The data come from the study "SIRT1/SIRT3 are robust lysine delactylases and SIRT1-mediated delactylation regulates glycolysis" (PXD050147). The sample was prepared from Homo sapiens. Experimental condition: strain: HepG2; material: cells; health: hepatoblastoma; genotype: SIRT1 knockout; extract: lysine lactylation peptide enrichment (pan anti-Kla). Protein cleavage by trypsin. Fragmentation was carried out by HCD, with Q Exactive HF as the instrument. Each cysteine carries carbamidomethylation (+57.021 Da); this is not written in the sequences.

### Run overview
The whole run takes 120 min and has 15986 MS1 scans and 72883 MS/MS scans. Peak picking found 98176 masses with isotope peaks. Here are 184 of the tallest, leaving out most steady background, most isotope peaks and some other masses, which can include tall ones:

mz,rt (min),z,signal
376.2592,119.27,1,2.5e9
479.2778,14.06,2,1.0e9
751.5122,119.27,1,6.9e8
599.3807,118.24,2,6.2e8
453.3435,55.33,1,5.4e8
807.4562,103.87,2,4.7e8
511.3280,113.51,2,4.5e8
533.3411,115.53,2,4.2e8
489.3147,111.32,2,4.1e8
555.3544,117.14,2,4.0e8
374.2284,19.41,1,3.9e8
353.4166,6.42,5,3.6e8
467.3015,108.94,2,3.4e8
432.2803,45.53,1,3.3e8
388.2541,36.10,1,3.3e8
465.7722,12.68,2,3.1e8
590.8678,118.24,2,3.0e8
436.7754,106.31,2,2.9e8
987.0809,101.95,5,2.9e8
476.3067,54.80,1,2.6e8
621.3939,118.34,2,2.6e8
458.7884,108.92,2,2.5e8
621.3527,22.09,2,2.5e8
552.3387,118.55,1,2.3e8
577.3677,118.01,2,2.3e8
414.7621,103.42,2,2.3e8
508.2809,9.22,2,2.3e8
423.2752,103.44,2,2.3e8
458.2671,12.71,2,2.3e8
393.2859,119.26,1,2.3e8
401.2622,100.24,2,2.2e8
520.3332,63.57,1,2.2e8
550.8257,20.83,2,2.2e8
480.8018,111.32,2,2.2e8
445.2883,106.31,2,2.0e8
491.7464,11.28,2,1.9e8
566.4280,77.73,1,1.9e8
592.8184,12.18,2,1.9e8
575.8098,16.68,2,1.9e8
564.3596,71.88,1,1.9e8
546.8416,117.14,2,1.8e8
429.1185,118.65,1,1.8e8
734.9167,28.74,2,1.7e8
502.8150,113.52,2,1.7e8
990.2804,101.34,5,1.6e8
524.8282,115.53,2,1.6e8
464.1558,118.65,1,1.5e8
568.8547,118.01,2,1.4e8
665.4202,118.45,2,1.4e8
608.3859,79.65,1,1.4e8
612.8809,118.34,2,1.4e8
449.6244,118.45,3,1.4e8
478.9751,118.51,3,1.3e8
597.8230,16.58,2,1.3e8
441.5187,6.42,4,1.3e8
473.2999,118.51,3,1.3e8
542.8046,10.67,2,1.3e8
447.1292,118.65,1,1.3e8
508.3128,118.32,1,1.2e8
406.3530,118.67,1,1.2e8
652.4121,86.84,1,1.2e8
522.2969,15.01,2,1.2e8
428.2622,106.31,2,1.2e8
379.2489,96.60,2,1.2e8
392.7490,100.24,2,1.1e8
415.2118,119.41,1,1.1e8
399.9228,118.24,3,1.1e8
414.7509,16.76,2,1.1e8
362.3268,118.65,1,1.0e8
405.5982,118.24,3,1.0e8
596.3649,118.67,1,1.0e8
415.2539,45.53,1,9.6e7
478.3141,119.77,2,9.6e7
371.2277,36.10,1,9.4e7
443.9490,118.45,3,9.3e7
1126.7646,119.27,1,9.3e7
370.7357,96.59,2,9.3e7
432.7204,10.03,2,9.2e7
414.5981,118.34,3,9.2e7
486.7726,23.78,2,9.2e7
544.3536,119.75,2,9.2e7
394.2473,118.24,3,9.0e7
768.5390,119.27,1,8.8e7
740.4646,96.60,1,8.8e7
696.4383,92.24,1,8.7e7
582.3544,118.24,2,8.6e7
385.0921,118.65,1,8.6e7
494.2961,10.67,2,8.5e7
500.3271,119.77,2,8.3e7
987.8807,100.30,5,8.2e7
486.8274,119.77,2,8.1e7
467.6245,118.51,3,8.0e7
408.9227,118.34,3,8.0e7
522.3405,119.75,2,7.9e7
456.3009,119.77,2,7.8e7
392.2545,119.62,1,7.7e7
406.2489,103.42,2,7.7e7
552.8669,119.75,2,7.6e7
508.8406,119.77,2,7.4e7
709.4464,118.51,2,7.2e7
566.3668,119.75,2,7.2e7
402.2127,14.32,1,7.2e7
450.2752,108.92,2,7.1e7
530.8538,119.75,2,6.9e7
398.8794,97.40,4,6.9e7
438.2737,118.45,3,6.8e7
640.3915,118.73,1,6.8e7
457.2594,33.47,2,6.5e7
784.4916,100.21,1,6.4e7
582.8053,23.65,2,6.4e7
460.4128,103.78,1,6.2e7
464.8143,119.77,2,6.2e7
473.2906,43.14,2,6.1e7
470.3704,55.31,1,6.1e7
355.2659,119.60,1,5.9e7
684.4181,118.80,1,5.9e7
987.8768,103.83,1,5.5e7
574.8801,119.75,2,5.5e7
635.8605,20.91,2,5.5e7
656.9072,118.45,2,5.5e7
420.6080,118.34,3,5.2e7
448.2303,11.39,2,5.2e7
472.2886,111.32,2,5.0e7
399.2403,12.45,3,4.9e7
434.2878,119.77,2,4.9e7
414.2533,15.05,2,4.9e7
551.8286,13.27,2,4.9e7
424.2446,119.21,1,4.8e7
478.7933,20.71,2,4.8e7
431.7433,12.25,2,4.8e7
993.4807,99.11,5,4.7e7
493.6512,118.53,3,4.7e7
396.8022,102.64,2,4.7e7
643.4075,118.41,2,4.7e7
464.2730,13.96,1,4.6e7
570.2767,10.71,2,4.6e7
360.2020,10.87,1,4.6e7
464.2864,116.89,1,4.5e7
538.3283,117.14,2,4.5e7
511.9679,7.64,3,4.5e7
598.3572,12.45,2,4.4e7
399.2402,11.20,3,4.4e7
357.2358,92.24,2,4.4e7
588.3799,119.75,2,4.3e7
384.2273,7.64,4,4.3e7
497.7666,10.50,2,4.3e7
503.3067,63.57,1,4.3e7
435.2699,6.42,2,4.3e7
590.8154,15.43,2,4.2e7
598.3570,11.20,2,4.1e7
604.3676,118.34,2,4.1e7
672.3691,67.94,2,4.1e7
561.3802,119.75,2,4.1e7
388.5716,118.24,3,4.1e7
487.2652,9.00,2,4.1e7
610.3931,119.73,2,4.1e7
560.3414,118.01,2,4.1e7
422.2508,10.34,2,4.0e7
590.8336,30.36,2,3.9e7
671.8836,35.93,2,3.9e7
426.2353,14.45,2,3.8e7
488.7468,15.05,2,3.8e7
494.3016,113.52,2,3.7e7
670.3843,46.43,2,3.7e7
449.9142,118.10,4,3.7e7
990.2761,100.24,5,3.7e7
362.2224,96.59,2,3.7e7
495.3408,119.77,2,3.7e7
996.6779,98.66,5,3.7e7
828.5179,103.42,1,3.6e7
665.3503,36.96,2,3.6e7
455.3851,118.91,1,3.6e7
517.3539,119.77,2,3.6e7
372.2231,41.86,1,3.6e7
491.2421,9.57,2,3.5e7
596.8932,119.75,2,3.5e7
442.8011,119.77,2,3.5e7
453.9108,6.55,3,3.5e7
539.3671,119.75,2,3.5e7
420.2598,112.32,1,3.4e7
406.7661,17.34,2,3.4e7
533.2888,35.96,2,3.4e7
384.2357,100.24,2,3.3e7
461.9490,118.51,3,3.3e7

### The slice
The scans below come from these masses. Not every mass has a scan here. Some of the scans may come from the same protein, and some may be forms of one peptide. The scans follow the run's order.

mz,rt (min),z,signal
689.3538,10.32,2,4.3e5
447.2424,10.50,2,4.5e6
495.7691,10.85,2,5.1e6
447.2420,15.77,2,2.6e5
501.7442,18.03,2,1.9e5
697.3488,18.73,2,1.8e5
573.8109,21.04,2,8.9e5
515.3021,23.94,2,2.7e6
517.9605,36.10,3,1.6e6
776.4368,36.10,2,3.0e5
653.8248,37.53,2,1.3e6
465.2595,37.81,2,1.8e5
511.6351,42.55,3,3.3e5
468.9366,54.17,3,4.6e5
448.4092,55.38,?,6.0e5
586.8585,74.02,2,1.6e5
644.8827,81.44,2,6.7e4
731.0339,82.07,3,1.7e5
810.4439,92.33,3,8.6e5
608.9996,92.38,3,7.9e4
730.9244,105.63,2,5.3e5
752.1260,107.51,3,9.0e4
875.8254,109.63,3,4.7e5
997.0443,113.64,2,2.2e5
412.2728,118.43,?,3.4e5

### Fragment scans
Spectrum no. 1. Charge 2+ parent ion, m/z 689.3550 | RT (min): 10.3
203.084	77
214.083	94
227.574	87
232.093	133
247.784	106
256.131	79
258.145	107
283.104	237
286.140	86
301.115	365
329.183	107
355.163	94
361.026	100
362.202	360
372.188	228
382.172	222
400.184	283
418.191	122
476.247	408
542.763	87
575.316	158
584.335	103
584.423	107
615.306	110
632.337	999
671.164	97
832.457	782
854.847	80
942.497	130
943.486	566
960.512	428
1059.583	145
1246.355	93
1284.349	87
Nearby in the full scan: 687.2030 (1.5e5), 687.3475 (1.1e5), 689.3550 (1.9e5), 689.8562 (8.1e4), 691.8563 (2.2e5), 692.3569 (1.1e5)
Interpretation: SGSSVQK(lac)GVNSQK [0.90]
Fragment ions:
| m/z | ion |
|---|---|
| 362.202 | y3 |
| 476.247 | y4 |
| 575.316 | y5 |
| 632.337 | y6 |
| 832.457 | y7 |
| 960.512 | y8 |
| 1059.583 | y9 |
| 232.093 | b3 |
| 418.191 | b5 |
| 258.145 | y2-NH3 |
| 615.306 | y6-NH3 |
| 942.497 | y8-H2O |
| 943.486 | y8-NH3 |
| 214.083 | b3-H2O |
| 301.115 | b4-H2O |
| 400.184 | b5-H2O |
| 329.183 | int QK(lac) |

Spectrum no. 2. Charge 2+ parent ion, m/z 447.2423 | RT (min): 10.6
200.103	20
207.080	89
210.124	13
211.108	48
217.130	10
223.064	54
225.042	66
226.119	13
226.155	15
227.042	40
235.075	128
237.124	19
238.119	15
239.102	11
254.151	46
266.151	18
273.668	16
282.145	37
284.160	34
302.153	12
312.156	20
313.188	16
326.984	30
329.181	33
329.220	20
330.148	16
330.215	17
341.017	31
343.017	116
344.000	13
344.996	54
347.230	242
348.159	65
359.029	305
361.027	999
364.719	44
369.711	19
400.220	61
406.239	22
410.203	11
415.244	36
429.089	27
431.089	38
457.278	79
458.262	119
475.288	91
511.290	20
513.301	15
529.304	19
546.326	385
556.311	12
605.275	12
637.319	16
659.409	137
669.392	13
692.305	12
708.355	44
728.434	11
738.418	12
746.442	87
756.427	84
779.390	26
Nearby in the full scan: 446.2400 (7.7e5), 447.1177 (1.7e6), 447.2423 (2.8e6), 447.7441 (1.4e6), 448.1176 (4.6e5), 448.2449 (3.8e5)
Interpretation: M(ox)SLAQK(lac)K [0.60] or M(ox)SLAQKK(lac) [0.15]
Fragment ions (first sequence):
| m/z | ion |
|---|---|
| 347.230 | y2 |
| 475.288 | y3 |
| 546.326 | y4 |
| 273.668 | y4 2+ |
| 659.409 | y5 |
| 746.442 | y6 |
| 235.075 | b2 |
| 348.159 | b3 |
| 329.220 | y2-H2O |
| 457.278 | y3-H2O |
| 458.262 | y3-NH3 |
| 529.304 | y4-NH3 |
| 728.434 | y6-H2O |
| 364.719 | y6-H2O 2+ |
| 284.160 | b3-CH4SO |
| 330.148 | b3-H2O |
| 207.080 | a2 |
| 415.244 | prec-CH4SO 2+ |
| 313.188 | int LAQ |
| 400.220 | int AQK(lac) |
| 513.301 | int LAQK(lac) |

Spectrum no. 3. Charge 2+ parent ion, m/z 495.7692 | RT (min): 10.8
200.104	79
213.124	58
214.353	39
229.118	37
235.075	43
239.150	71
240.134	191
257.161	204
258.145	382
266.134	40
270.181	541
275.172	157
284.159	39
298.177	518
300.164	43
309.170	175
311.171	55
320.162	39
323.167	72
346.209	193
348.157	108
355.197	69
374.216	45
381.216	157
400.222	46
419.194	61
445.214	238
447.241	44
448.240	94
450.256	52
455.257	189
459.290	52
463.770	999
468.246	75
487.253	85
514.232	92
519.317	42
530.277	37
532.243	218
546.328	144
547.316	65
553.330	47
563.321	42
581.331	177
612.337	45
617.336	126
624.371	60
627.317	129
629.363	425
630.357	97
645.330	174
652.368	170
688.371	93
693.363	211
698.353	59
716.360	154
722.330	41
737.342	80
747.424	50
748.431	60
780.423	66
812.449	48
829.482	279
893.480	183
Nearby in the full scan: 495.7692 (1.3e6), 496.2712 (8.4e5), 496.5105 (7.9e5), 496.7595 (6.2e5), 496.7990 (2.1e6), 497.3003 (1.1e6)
Interpretation: PK(lac)M(ox)SLAQK [0.90]
Fragment ions:
| m/z | ion |
|---|---|
| 275.172 | y2 |
| 346.209 | y3 |
| 459.290 | y4 |
| 546.328 | y5 |
| 693.363 | y6 |
| 893.480 | y7 |
| 447.241 | y7 2+ |
| 298.177 | b2 |
| 445.214 | b3 |
| 532.243 | b4 |
| 645.330 | b5 |
| 323.167 | b5 2+ |
| 716.360 | b6 |
| 257.161 | y2-H2O |
| 258.145 | y2-NH3 |
| 629.363 | y6-CH4SO |
| 829.482 | y7-CH4SO |
| 381.216 | b3-CH4SO |
| 468.246 | b4-CH4SO |
| 514.232 | b4-H2O |
| 581.331 | b5-CH4SO |
| 627.317 | b5-H2O |
| 652.368 | b6-CH4SO |
| 698.353 | b6-H2O |
| 780.423 | b7-CH4SO |
| 270.181 | a2 |
| 617.336 | a5 |
| 688.371 | a6 |
| 463.770 | prec-CH4SO 2+ |
| 487.253 | prec-NH3 2+ |
| 200.104 | int AQ |
| 235.075 | int M(ox)S |
| 320.162 | int K(lac)M(ox)-CO |
| 348.157 | int K(lac)M(ox) |
| 400.222 | int SLAQ |
| 419.194 | int M(ox)SLA |

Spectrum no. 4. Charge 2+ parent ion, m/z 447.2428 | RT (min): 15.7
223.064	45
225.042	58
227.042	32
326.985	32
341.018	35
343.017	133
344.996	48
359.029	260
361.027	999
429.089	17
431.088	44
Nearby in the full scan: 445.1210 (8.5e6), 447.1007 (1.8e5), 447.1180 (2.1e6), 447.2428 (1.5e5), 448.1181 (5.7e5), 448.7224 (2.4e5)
Interpretation: not identified

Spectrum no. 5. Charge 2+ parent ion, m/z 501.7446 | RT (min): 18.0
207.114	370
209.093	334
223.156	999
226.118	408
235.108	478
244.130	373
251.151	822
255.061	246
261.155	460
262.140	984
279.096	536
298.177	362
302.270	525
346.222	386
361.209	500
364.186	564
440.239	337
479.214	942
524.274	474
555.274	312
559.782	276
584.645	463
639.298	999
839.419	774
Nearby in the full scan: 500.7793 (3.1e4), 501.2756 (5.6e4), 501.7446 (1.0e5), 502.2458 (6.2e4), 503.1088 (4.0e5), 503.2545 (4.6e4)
Interpretation: YK(lac)DYVDK [0.75]
Fragment ions:
| m/z | ion |
|---|---|
| 262.140 | y2 |
| 361.209 | y3 |
| 524.274 | y4 |
| 639.298 | y5 |
| 839.419 | y6 |
| 364.186 | b2 |
| 479.214 | b3 |
| 244.130 | y2-H2O |
| 279.096 | int DY |

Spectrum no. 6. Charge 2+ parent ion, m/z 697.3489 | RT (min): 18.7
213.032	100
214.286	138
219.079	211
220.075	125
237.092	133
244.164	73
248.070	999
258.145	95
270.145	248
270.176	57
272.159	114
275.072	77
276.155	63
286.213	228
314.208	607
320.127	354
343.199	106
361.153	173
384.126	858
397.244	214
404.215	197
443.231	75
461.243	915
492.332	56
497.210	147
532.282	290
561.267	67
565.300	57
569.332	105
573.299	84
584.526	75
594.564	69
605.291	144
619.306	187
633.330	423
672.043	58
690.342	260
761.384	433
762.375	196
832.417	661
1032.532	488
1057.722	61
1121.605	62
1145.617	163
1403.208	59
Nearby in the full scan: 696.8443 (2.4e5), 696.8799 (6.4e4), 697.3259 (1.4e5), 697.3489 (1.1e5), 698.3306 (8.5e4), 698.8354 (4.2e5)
Interpretation: SCIK(lac)AAASQGAEK isolated at M+1 [0.90]
Fragment ions:
| m/z | ion |
|---|---|
| 276.155 | y2 |
| 404.215 | y4 |
| 619.306 | y6 |
| 690.342 | y7 |
| 761.384 | y8 |
| 832.417 | y9 |
| 1032.532 | y10 |
| 1145.617 | y11 |
| 248.070 | b2 |
| 361.153 | b3 |
| 561.267 | b4 |
| 258.145 | y2-H2O |
| 220.075 | a2 |
| 244.164 | int K(lac)A-CO |
| 272.159 | int K(lac)A |
| 286.213 | int IK(lac)-CO |
| 314.208 | int IK(lac) |
| 343.199 | int K(lac)AA |

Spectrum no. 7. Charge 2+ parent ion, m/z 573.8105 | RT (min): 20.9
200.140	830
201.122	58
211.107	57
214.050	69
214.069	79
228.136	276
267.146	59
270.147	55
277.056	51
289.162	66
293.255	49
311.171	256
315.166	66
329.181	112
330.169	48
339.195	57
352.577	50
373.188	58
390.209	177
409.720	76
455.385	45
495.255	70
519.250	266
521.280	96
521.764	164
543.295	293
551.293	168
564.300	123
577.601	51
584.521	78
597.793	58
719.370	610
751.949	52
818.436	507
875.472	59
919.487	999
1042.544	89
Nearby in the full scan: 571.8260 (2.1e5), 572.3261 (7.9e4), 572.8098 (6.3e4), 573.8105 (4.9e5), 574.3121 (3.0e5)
Interpretation: NLTVK(lac)ETNR [0.75]
Fragment ions:
| m/z | ion |
|---|---|
| 289.162 | y2 |
| 390.209 | y3 |
| 519.250 | y4 |
| 719.370 | y5 |
| 818.436 | y6 |
| 409.720 | y6 2+ |
| 919.487 | y7 |
| 228.136 | b2 |
| 329.181 | b3 |
| 373.188 | y3-NH3 |
| 211.107 | b2-NH3 |
| 311.171 | b3-H2O |
| 200.140 | a2 |
| 201.122 | int TV |

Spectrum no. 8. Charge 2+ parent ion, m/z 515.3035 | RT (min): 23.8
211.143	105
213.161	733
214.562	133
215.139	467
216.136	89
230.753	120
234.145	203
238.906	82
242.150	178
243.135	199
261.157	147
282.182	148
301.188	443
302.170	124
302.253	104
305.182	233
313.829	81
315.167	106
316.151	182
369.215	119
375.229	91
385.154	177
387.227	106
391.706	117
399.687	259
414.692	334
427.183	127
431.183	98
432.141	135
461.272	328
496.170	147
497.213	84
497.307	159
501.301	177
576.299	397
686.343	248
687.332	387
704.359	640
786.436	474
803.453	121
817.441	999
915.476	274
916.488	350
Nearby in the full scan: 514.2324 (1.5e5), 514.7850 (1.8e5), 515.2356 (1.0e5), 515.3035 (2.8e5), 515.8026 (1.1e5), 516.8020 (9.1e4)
Interpretation: LVIQDK(lac)NK [0.55] or LVIQDKNK(lac) [0.20]
Fragment ions (first sequence):
| m/z | ion |
|---|---|
| 261.157 | y2 |
| 461.272 | y3 |
| 576.299 | y4 |
| 704.359 | y5 |
| 817.441 | y6 |
| 213.161 | b2 |
| 686.343 | y5-H2O |
| 687.332 | y5-NH3 |

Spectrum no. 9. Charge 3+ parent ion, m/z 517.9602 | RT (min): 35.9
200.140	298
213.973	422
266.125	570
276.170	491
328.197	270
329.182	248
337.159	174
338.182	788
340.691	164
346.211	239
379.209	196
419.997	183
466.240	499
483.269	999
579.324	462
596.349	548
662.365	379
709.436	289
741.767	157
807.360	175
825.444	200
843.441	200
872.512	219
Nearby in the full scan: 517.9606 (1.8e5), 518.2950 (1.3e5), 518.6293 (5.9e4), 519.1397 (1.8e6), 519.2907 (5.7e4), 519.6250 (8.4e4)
Interpretation: K(lac)HQITYLIHQAK [0.75]
Fragment ions:
| m/z | ion |
|---|---|
| 346.211 | y3 |
| 483.269 | y4 |
| 596.349 | y5 |
| 709.436 | y6 |
| 872.512 | y7 |
| 338.182 | b2 |
| 466.240 | b3 |
| 579.324 | b4 |
| 340.691 | b5 2+ |
| 843.441 | b6 |
| 200.140 | y2-H2O |
| 328.197 | y3-H2O |
| 329.182 | y3-NH3 |
| 662.365 | b5-H2O |
| 266.125 | int HQ |
| 379.209 | int HQI |

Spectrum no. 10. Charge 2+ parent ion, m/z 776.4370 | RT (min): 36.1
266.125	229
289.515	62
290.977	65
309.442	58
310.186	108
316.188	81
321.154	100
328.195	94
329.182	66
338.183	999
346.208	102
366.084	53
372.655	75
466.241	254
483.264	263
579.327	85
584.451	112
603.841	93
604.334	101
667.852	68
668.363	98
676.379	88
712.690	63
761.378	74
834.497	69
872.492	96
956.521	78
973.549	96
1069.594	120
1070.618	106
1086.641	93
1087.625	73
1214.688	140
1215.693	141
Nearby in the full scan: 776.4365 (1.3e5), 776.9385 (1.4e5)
Interpretation: K(lac)HQITYLIHQAK [0.75]
Fragment ions:
| m/z | ion |
|---|---|
| 346.208 | y3 |
| 483.264 | y4 |
| 872.492 | y7 |
| 973.549 | y8 |
| 1086.641 | y9 |
| 1214.688 | y10 |
| 676.379 | y11 2+ |
| 338.183 | b2 |
| 466.241 | b3 |
| 579.327 | b4 |
| 956.521 | b7 |
| 1069.594 | b8 |
| 603.841 | b9 2+ |
| 667.852 | b10 2+ |
| 328.195 | y3-H2O |
| 329.182 | y3-NH3 |
| 321.154 | b2-NH3 |
| 310.186 | a2 |
| 266.125 | int HQ |
| 1215.693 | y10 M+1 |

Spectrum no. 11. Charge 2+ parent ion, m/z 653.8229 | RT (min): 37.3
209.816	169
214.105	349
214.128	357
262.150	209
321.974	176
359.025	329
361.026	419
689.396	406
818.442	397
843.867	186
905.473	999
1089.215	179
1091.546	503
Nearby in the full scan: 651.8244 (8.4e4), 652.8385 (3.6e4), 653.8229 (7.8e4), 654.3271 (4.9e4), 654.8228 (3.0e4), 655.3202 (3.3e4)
Interpretation: NTWSENK(lac)LSR [0.75]
Fragment ions:
| m/z | ion |
|---|---|
| 262.150 | y2 |
| 689.396 | y5 |
| 818.442 | y6 |
| 905.473 | y7 |
| 1091.546 | y8 |

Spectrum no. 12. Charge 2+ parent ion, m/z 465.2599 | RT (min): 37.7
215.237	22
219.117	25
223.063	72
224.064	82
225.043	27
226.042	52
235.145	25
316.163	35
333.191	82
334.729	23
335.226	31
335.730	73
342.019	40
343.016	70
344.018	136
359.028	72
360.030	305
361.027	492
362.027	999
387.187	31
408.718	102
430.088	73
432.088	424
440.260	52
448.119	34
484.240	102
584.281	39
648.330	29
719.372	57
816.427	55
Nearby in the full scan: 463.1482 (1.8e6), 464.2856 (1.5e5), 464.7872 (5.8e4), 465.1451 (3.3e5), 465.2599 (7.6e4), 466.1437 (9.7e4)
Interpretation: LPAK(lac)DWK [0.40]
Fragment ions:
| m/z | ion |
|---|---|
| 333.191 | y2 |
| 648.330 | y4 |
| 719.372 | y5 |
| 816.427 | y6 |
| 408.718 | y6 2+ |
| 316.163 | y2-NH3 |

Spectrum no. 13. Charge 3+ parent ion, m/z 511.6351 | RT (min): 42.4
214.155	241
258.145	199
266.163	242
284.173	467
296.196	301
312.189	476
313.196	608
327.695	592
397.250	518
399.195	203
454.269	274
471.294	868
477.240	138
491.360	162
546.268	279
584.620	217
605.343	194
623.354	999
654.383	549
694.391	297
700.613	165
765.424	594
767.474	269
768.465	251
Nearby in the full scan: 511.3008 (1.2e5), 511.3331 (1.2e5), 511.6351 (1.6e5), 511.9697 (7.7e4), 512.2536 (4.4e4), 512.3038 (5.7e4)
Interpretation: KEPVK(lac)IAAPELHK isolated at M+1 [0.90]
Fragment ions:
| m/z | ion |
|---|---|
| 284.173 | y2 |
| 397.250 | y3 |
| 623.354 | y5 |
| 694.391 | y6 |
| 765.424 | y7 |
| 258.145 | b2 |
| 454.269 | b4 |
| 654.383 | b5 |
| 327.695 | b5 2+ |
| 767.474 | b6 |
| 266.163 | y2-H2O |
| 605.343 | y5-H2O |

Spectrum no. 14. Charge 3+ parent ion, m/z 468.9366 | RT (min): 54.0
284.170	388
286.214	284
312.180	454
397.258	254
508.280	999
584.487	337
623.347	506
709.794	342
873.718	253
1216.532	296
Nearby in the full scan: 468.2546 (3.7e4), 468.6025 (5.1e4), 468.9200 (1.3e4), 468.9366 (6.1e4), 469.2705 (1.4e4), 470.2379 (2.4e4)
Interpretation: EPVK(lac)IAAPELHK isolated at M+1 [0.40]
Fragment ions:
| m/z | ion |
|---|---|
| 284.170 | y2 |
| 397.258 | y3 |
| 623.347 | y5 |
| 312.180 | y5 2+ |
| 508.280 | b4-H2O |

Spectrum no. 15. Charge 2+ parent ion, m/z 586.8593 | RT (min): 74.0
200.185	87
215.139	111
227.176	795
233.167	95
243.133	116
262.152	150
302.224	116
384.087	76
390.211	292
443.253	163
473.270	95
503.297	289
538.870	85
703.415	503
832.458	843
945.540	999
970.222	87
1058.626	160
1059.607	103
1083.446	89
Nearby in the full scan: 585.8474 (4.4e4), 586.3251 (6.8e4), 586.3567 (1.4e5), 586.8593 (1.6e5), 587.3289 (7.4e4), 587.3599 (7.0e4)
Interpretation: LLLEK(lac)IQSR isolated at M+1 [0.90]
Fragment ions:
| m/z | ion |
|---|---|
| 262.152 | y2 |
| 390.211 | y3 |
| 503.297 | y4 |
| 703.415 | y5 |
| 832.458 | y6 |
| 945.540 | y7 |
| 473.270 | y7 2+ |
| 1058.626 | y8 |
| 227.176 | b2 |
| 215.139 | int LE-CO |
| 243.133 | int LE |
| 443.253 | int LEK(lac) |

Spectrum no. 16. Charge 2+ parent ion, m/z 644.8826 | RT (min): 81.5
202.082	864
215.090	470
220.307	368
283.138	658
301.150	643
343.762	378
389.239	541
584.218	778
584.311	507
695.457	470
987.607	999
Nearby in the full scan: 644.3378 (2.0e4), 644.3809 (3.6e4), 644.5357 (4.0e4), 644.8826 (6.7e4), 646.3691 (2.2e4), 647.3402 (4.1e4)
Interpretation: NSVTAK(lac)LLLEK isolated at M+1 [0.40]
Fragment ions:
| m/z | ion |
|---|---|
| 389.239 | y3 |
| 987.607 | y8 |
| 202.082 | b2 |
| 301.150 | b3 |
| 283.138 | b3-H2O |

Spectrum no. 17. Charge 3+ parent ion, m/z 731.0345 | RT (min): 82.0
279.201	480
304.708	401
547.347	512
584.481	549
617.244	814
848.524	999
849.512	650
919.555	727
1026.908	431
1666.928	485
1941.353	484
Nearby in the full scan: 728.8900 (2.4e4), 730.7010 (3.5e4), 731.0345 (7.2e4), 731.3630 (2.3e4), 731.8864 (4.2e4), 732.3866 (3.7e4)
Interpretation: KEDEDPQDGGSLASTLSK(lac)LK isolated at M+1 [0.35]
Fragment ions:
| m/z | ion |
|---|---|
| 547.347 | y4 |
| 848.524 | y7 |
| 919.555 | y8 |
| 617.244 | b5 |

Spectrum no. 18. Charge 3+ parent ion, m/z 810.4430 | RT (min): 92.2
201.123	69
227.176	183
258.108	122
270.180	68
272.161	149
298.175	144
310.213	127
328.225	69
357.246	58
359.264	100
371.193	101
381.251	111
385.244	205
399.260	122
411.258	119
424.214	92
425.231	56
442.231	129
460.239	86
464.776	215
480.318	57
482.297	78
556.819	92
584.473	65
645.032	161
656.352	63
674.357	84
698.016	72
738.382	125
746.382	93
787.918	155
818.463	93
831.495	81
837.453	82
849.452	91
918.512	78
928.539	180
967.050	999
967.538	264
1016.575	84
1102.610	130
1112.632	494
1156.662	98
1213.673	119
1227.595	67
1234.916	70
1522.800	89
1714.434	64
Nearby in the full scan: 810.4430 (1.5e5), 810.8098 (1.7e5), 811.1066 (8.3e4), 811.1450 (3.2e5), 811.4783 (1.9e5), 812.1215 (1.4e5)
Interpretation: TSSLAPVVGTTTTTPSPSAIK(lac)AAAK [0.20] or TSSLAPVVGTTTTTPSPSAIKAAAK(lac) [0.15]
Fragment ions (first sequence):
| m/z | ion |
|---|---|
| 831.495 | y8 |
| 928.539 | y9 |
| 464.776 | y9 2+ |
| 1112.632 | y11 |
| 556.819 | y11 2+ |
| 1213.673 | y12 |
| 460.239 | b5 |
| 656.352 | b7 |
| 201.123 | y2-NH3 |
| 272.161 | y3-NH3 |
| 258.108 | b3-H2O |
| 371.193 | b4-H2O |
| 442.231 | b5-H2O |
| 381.251 | int LAPV |
| 385.244 | int AIK(lac) |

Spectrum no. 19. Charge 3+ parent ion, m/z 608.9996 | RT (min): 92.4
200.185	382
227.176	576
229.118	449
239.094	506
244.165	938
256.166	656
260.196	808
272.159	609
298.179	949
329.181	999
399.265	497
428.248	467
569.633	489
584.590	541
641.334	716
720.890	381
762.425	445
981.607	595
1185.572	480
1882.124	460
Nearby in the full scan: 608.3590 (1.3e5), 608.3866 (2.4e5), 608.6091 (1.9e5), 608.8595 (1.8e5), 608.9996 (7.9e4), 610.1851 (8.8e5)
Interpretation: AK(lac)GVVLSGAESLLEHSR [0.40]
Fragment ions:
| m/z | ion |
|---|---|
| 641.334 | y5 |
| 1185.572 | y11 |
| 272.159 | b2 |
| 329.181 | b3 |
| 428.248 | b4 |
| 244.165 | a2 |
| 256.166 | int GVV |

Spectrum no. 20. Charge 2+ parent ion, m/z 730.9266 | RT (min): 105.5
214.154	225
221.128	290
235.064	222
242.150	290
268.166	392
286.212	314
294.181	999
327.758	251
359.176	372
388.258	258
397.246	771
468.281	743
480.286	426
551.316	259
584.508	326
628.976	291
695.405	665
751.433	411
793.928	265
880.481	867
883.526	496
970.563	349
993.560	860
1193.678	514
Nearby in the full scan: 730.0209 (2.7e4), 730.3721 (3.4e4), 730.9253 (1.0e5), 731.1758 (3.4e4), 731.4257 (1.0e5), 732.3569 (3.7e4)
Interpretation: APVK(lac)LESIASVFK [0.75]
Fragment ions:
| m/z | ion |
|---|---|
| 294.181 | y2 |
| 480.286 | y4 |
| 551.316 | y5 |
| 751.433 | y7 |
| 880.481 | y8 |
| 993.560 | y9 |
| 1193.678 | y10 |
| 695.405 | y12 2+ |
| 268.166 | b3 |
| 468.281 | b4 |
| 397.246 | int PVK(lac) |

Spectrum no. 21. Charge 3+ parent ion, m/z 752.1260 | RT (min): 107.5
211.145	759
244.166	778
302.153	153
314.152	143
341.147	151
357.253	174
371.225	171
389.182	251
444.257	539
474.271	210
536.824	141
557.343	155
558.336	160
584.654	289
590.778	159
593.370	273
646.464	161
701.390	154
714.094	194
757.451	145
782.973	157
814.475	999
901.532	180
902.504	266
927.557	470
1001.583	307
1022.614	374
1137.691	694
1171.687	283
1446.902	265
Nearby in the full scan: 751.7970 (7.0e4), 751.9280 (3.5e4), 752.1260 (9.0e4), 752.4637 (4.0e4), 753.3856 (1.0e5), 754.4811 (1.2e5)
Interpretation: LPPSLGN(deam)KPVLPLIGK(lac)LPATR [0.40]
Fragment ions:
| m/z | ion |
|---|---|
| 444.257 | y4 |
| 557.343 | y5 |
| 757.451 | y6 |
| 814.475 | y7 |
| 927.557 | y8 |
| 1137.691 | y10 |
| 1446.902 | y13 |
| 1022.614 | y19 2+ |
| 211.145 | b2 |
| 371.225 | int IGK(lac) |

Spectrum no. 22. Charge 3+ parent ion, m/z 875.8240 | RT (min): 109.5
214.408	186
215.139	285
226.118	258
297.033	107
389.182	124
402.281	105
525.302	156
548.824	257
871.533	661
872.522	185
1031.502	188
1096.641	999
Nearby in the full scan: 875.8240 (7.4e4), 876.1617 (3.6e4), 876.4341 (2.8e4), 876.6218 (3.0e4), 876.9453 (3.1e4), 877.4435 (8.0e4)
Interpretation: TILQGSSEGTGLSALLPQPK(lac)NLTVK isolated at M+1 [0.35]
Fragment ions:
| m/z | ion |
|---|---|
| 871.533 | y7 |
| 1096.641 | y9 |
| 548.824 | y9 2+ |
| 215.139 | b2 |
| 1031.502 | b11 |
| 226.118 | int PQ |
| 525.302 | int PK(lac)NL |

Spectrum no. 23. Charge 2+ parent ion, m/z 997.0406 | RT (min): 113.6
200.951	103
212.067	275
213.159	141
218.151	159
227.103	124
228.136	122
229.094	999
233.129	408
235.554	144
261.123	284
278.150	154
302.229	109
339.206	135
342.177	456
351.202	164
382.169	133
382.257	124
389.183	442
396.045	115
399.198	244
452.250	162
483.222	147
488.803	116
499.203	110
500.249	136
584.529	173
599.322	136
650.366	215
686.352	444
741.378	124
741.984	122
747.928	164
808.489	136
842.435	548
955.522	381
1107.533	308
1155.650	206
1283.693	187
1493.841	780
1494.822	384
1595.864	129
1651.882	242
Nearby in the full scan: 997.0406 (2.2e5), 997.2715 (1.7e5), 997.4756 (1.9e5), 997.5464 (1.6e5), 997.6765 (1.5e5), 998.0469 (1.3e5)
Interpretation: NNLGTPLQK(lac)LGVSFSFAK [0.75]
Fragment ions:
| m/z | ion |
|---|---|
| 218.151 | y2 |
| 452.250 | y4 |
| 599.322 | y5 |
| 686.352 | y6 |
| 842.435 | y8 |
| 955.522 | y9 |
| 1155.650 | y10 |
| 1283.693 | y11 |
| 1493.841 | y13 |
| 1651.882 | y15 |
| 229.094 | b2 |
| 342.177 | b3 |
| 399.198 | b4 |
| 500.249 | b5 |
| 212.067 | b2-NH3 |
| 382.169 | b4-NH3 |
| 483.222 | b5-NH3 |
| 228.136 | int NL |

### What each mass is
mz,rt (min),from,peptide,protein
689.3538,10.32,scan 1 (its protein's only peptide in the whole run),SGSSVQK(lac)GVNSQK,SMARCAL1 (rests on one peptide)
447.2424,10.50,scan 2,M(ox)SLAQK(lac)K (uncertain),"RPL5, if the peptide is right"
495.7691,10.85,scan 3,PK(lac)M(ox)SLAQK,RPL5
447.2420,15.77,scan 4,unlabelled,-
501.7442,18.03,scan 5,YK(lac)DYVDK (uncertain),"GPATCH8, if the peptide is right"
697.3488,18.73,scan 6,SCIK(lac)AAASQGAEK isolated at M+1,GPATCH8
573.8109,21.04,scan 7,NLTVK(lac)ETNR (uncertain),"PRCC, if the peptide is right"
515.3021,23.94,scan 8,LVIQDK(lac)NK (uncertain),"RPL5, if the peptide is right"
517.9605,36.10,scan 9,K(lac)HQITYLIHQAK (uncertain),"PRCC, if the peptide is right"
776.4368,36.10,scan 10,K(lac)HQITYLIHQAK (uncertain),"PRCC, if the peptide is right"
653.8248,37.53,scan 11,NTWSENK(lac)LSR (uncertain),"PRCC, if the peptide is right"
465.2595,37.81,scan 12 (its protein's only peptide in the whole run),LPAK(lac)DWK (only a guess),"EDC4, if the peptide is right (rests on one peptide)"
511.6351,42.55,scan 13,KEPVK(lac)IAAPELHK isolated at M+1,PRCC
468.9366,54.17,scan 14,EPVK(lac)IAAPELHK isolated at M+1 (only a guess),"PRCC, if the peptide is right"
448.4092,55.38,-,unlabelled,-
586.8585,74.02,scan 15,LLLEK(lac)IQSR isolated at M+1,GPATCH8
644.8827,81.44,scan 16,NSVTAK(lac)LLLEK isolated at M+1 (only a guess),"GPATCH8, if the peptide is right"
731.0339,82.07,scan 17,KEDEDPQDGGSLASTLSK(lac)LK isolated at M+1 (only a guess),"GPATCH8, if the peptide is right"
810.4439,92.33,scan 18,TSSLAPVVGTTTTTPSPSAIK(lac)AAAK (only a guess),"PRCC, if the peptide is right"
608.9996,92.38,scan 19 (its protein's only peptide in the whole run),AK(lac)GVVLSGAESLLEHSR (only a guess),"KIAA1671, if the peptide is right (rests on one peptide)"
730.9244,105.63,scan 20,APVK(lac)LESIASVFK (uncertain),"GPATCH8, if the peptide is right"
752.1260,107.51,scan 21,LPPSLGN(deam)KPVLPLIGK(lac)LPATR (only a guess),"GPATCH8, if the peptide is right"
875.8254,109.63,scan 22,TILQGSSEGTGLSALLPQPK(lac)NLTVK isolated at M+1 (only a guess),"PRCC, if the peptide is right"
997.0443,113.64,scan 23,NNLGTPLQK(lac)LGVSFSFAK (uncertain),"GPATCH8, if the peptide is right"
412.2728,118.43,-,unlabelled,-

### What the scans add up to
- Scans 6 and 15: 2 peptides of G patch domain-containing protein 8 (GPATCH8, Q9UKJ3). These scans cover residues 444-456 and 1092-1100 of its 1502 residues. Scans 5, 16, 17, 20, 21 and 23 may belong here too.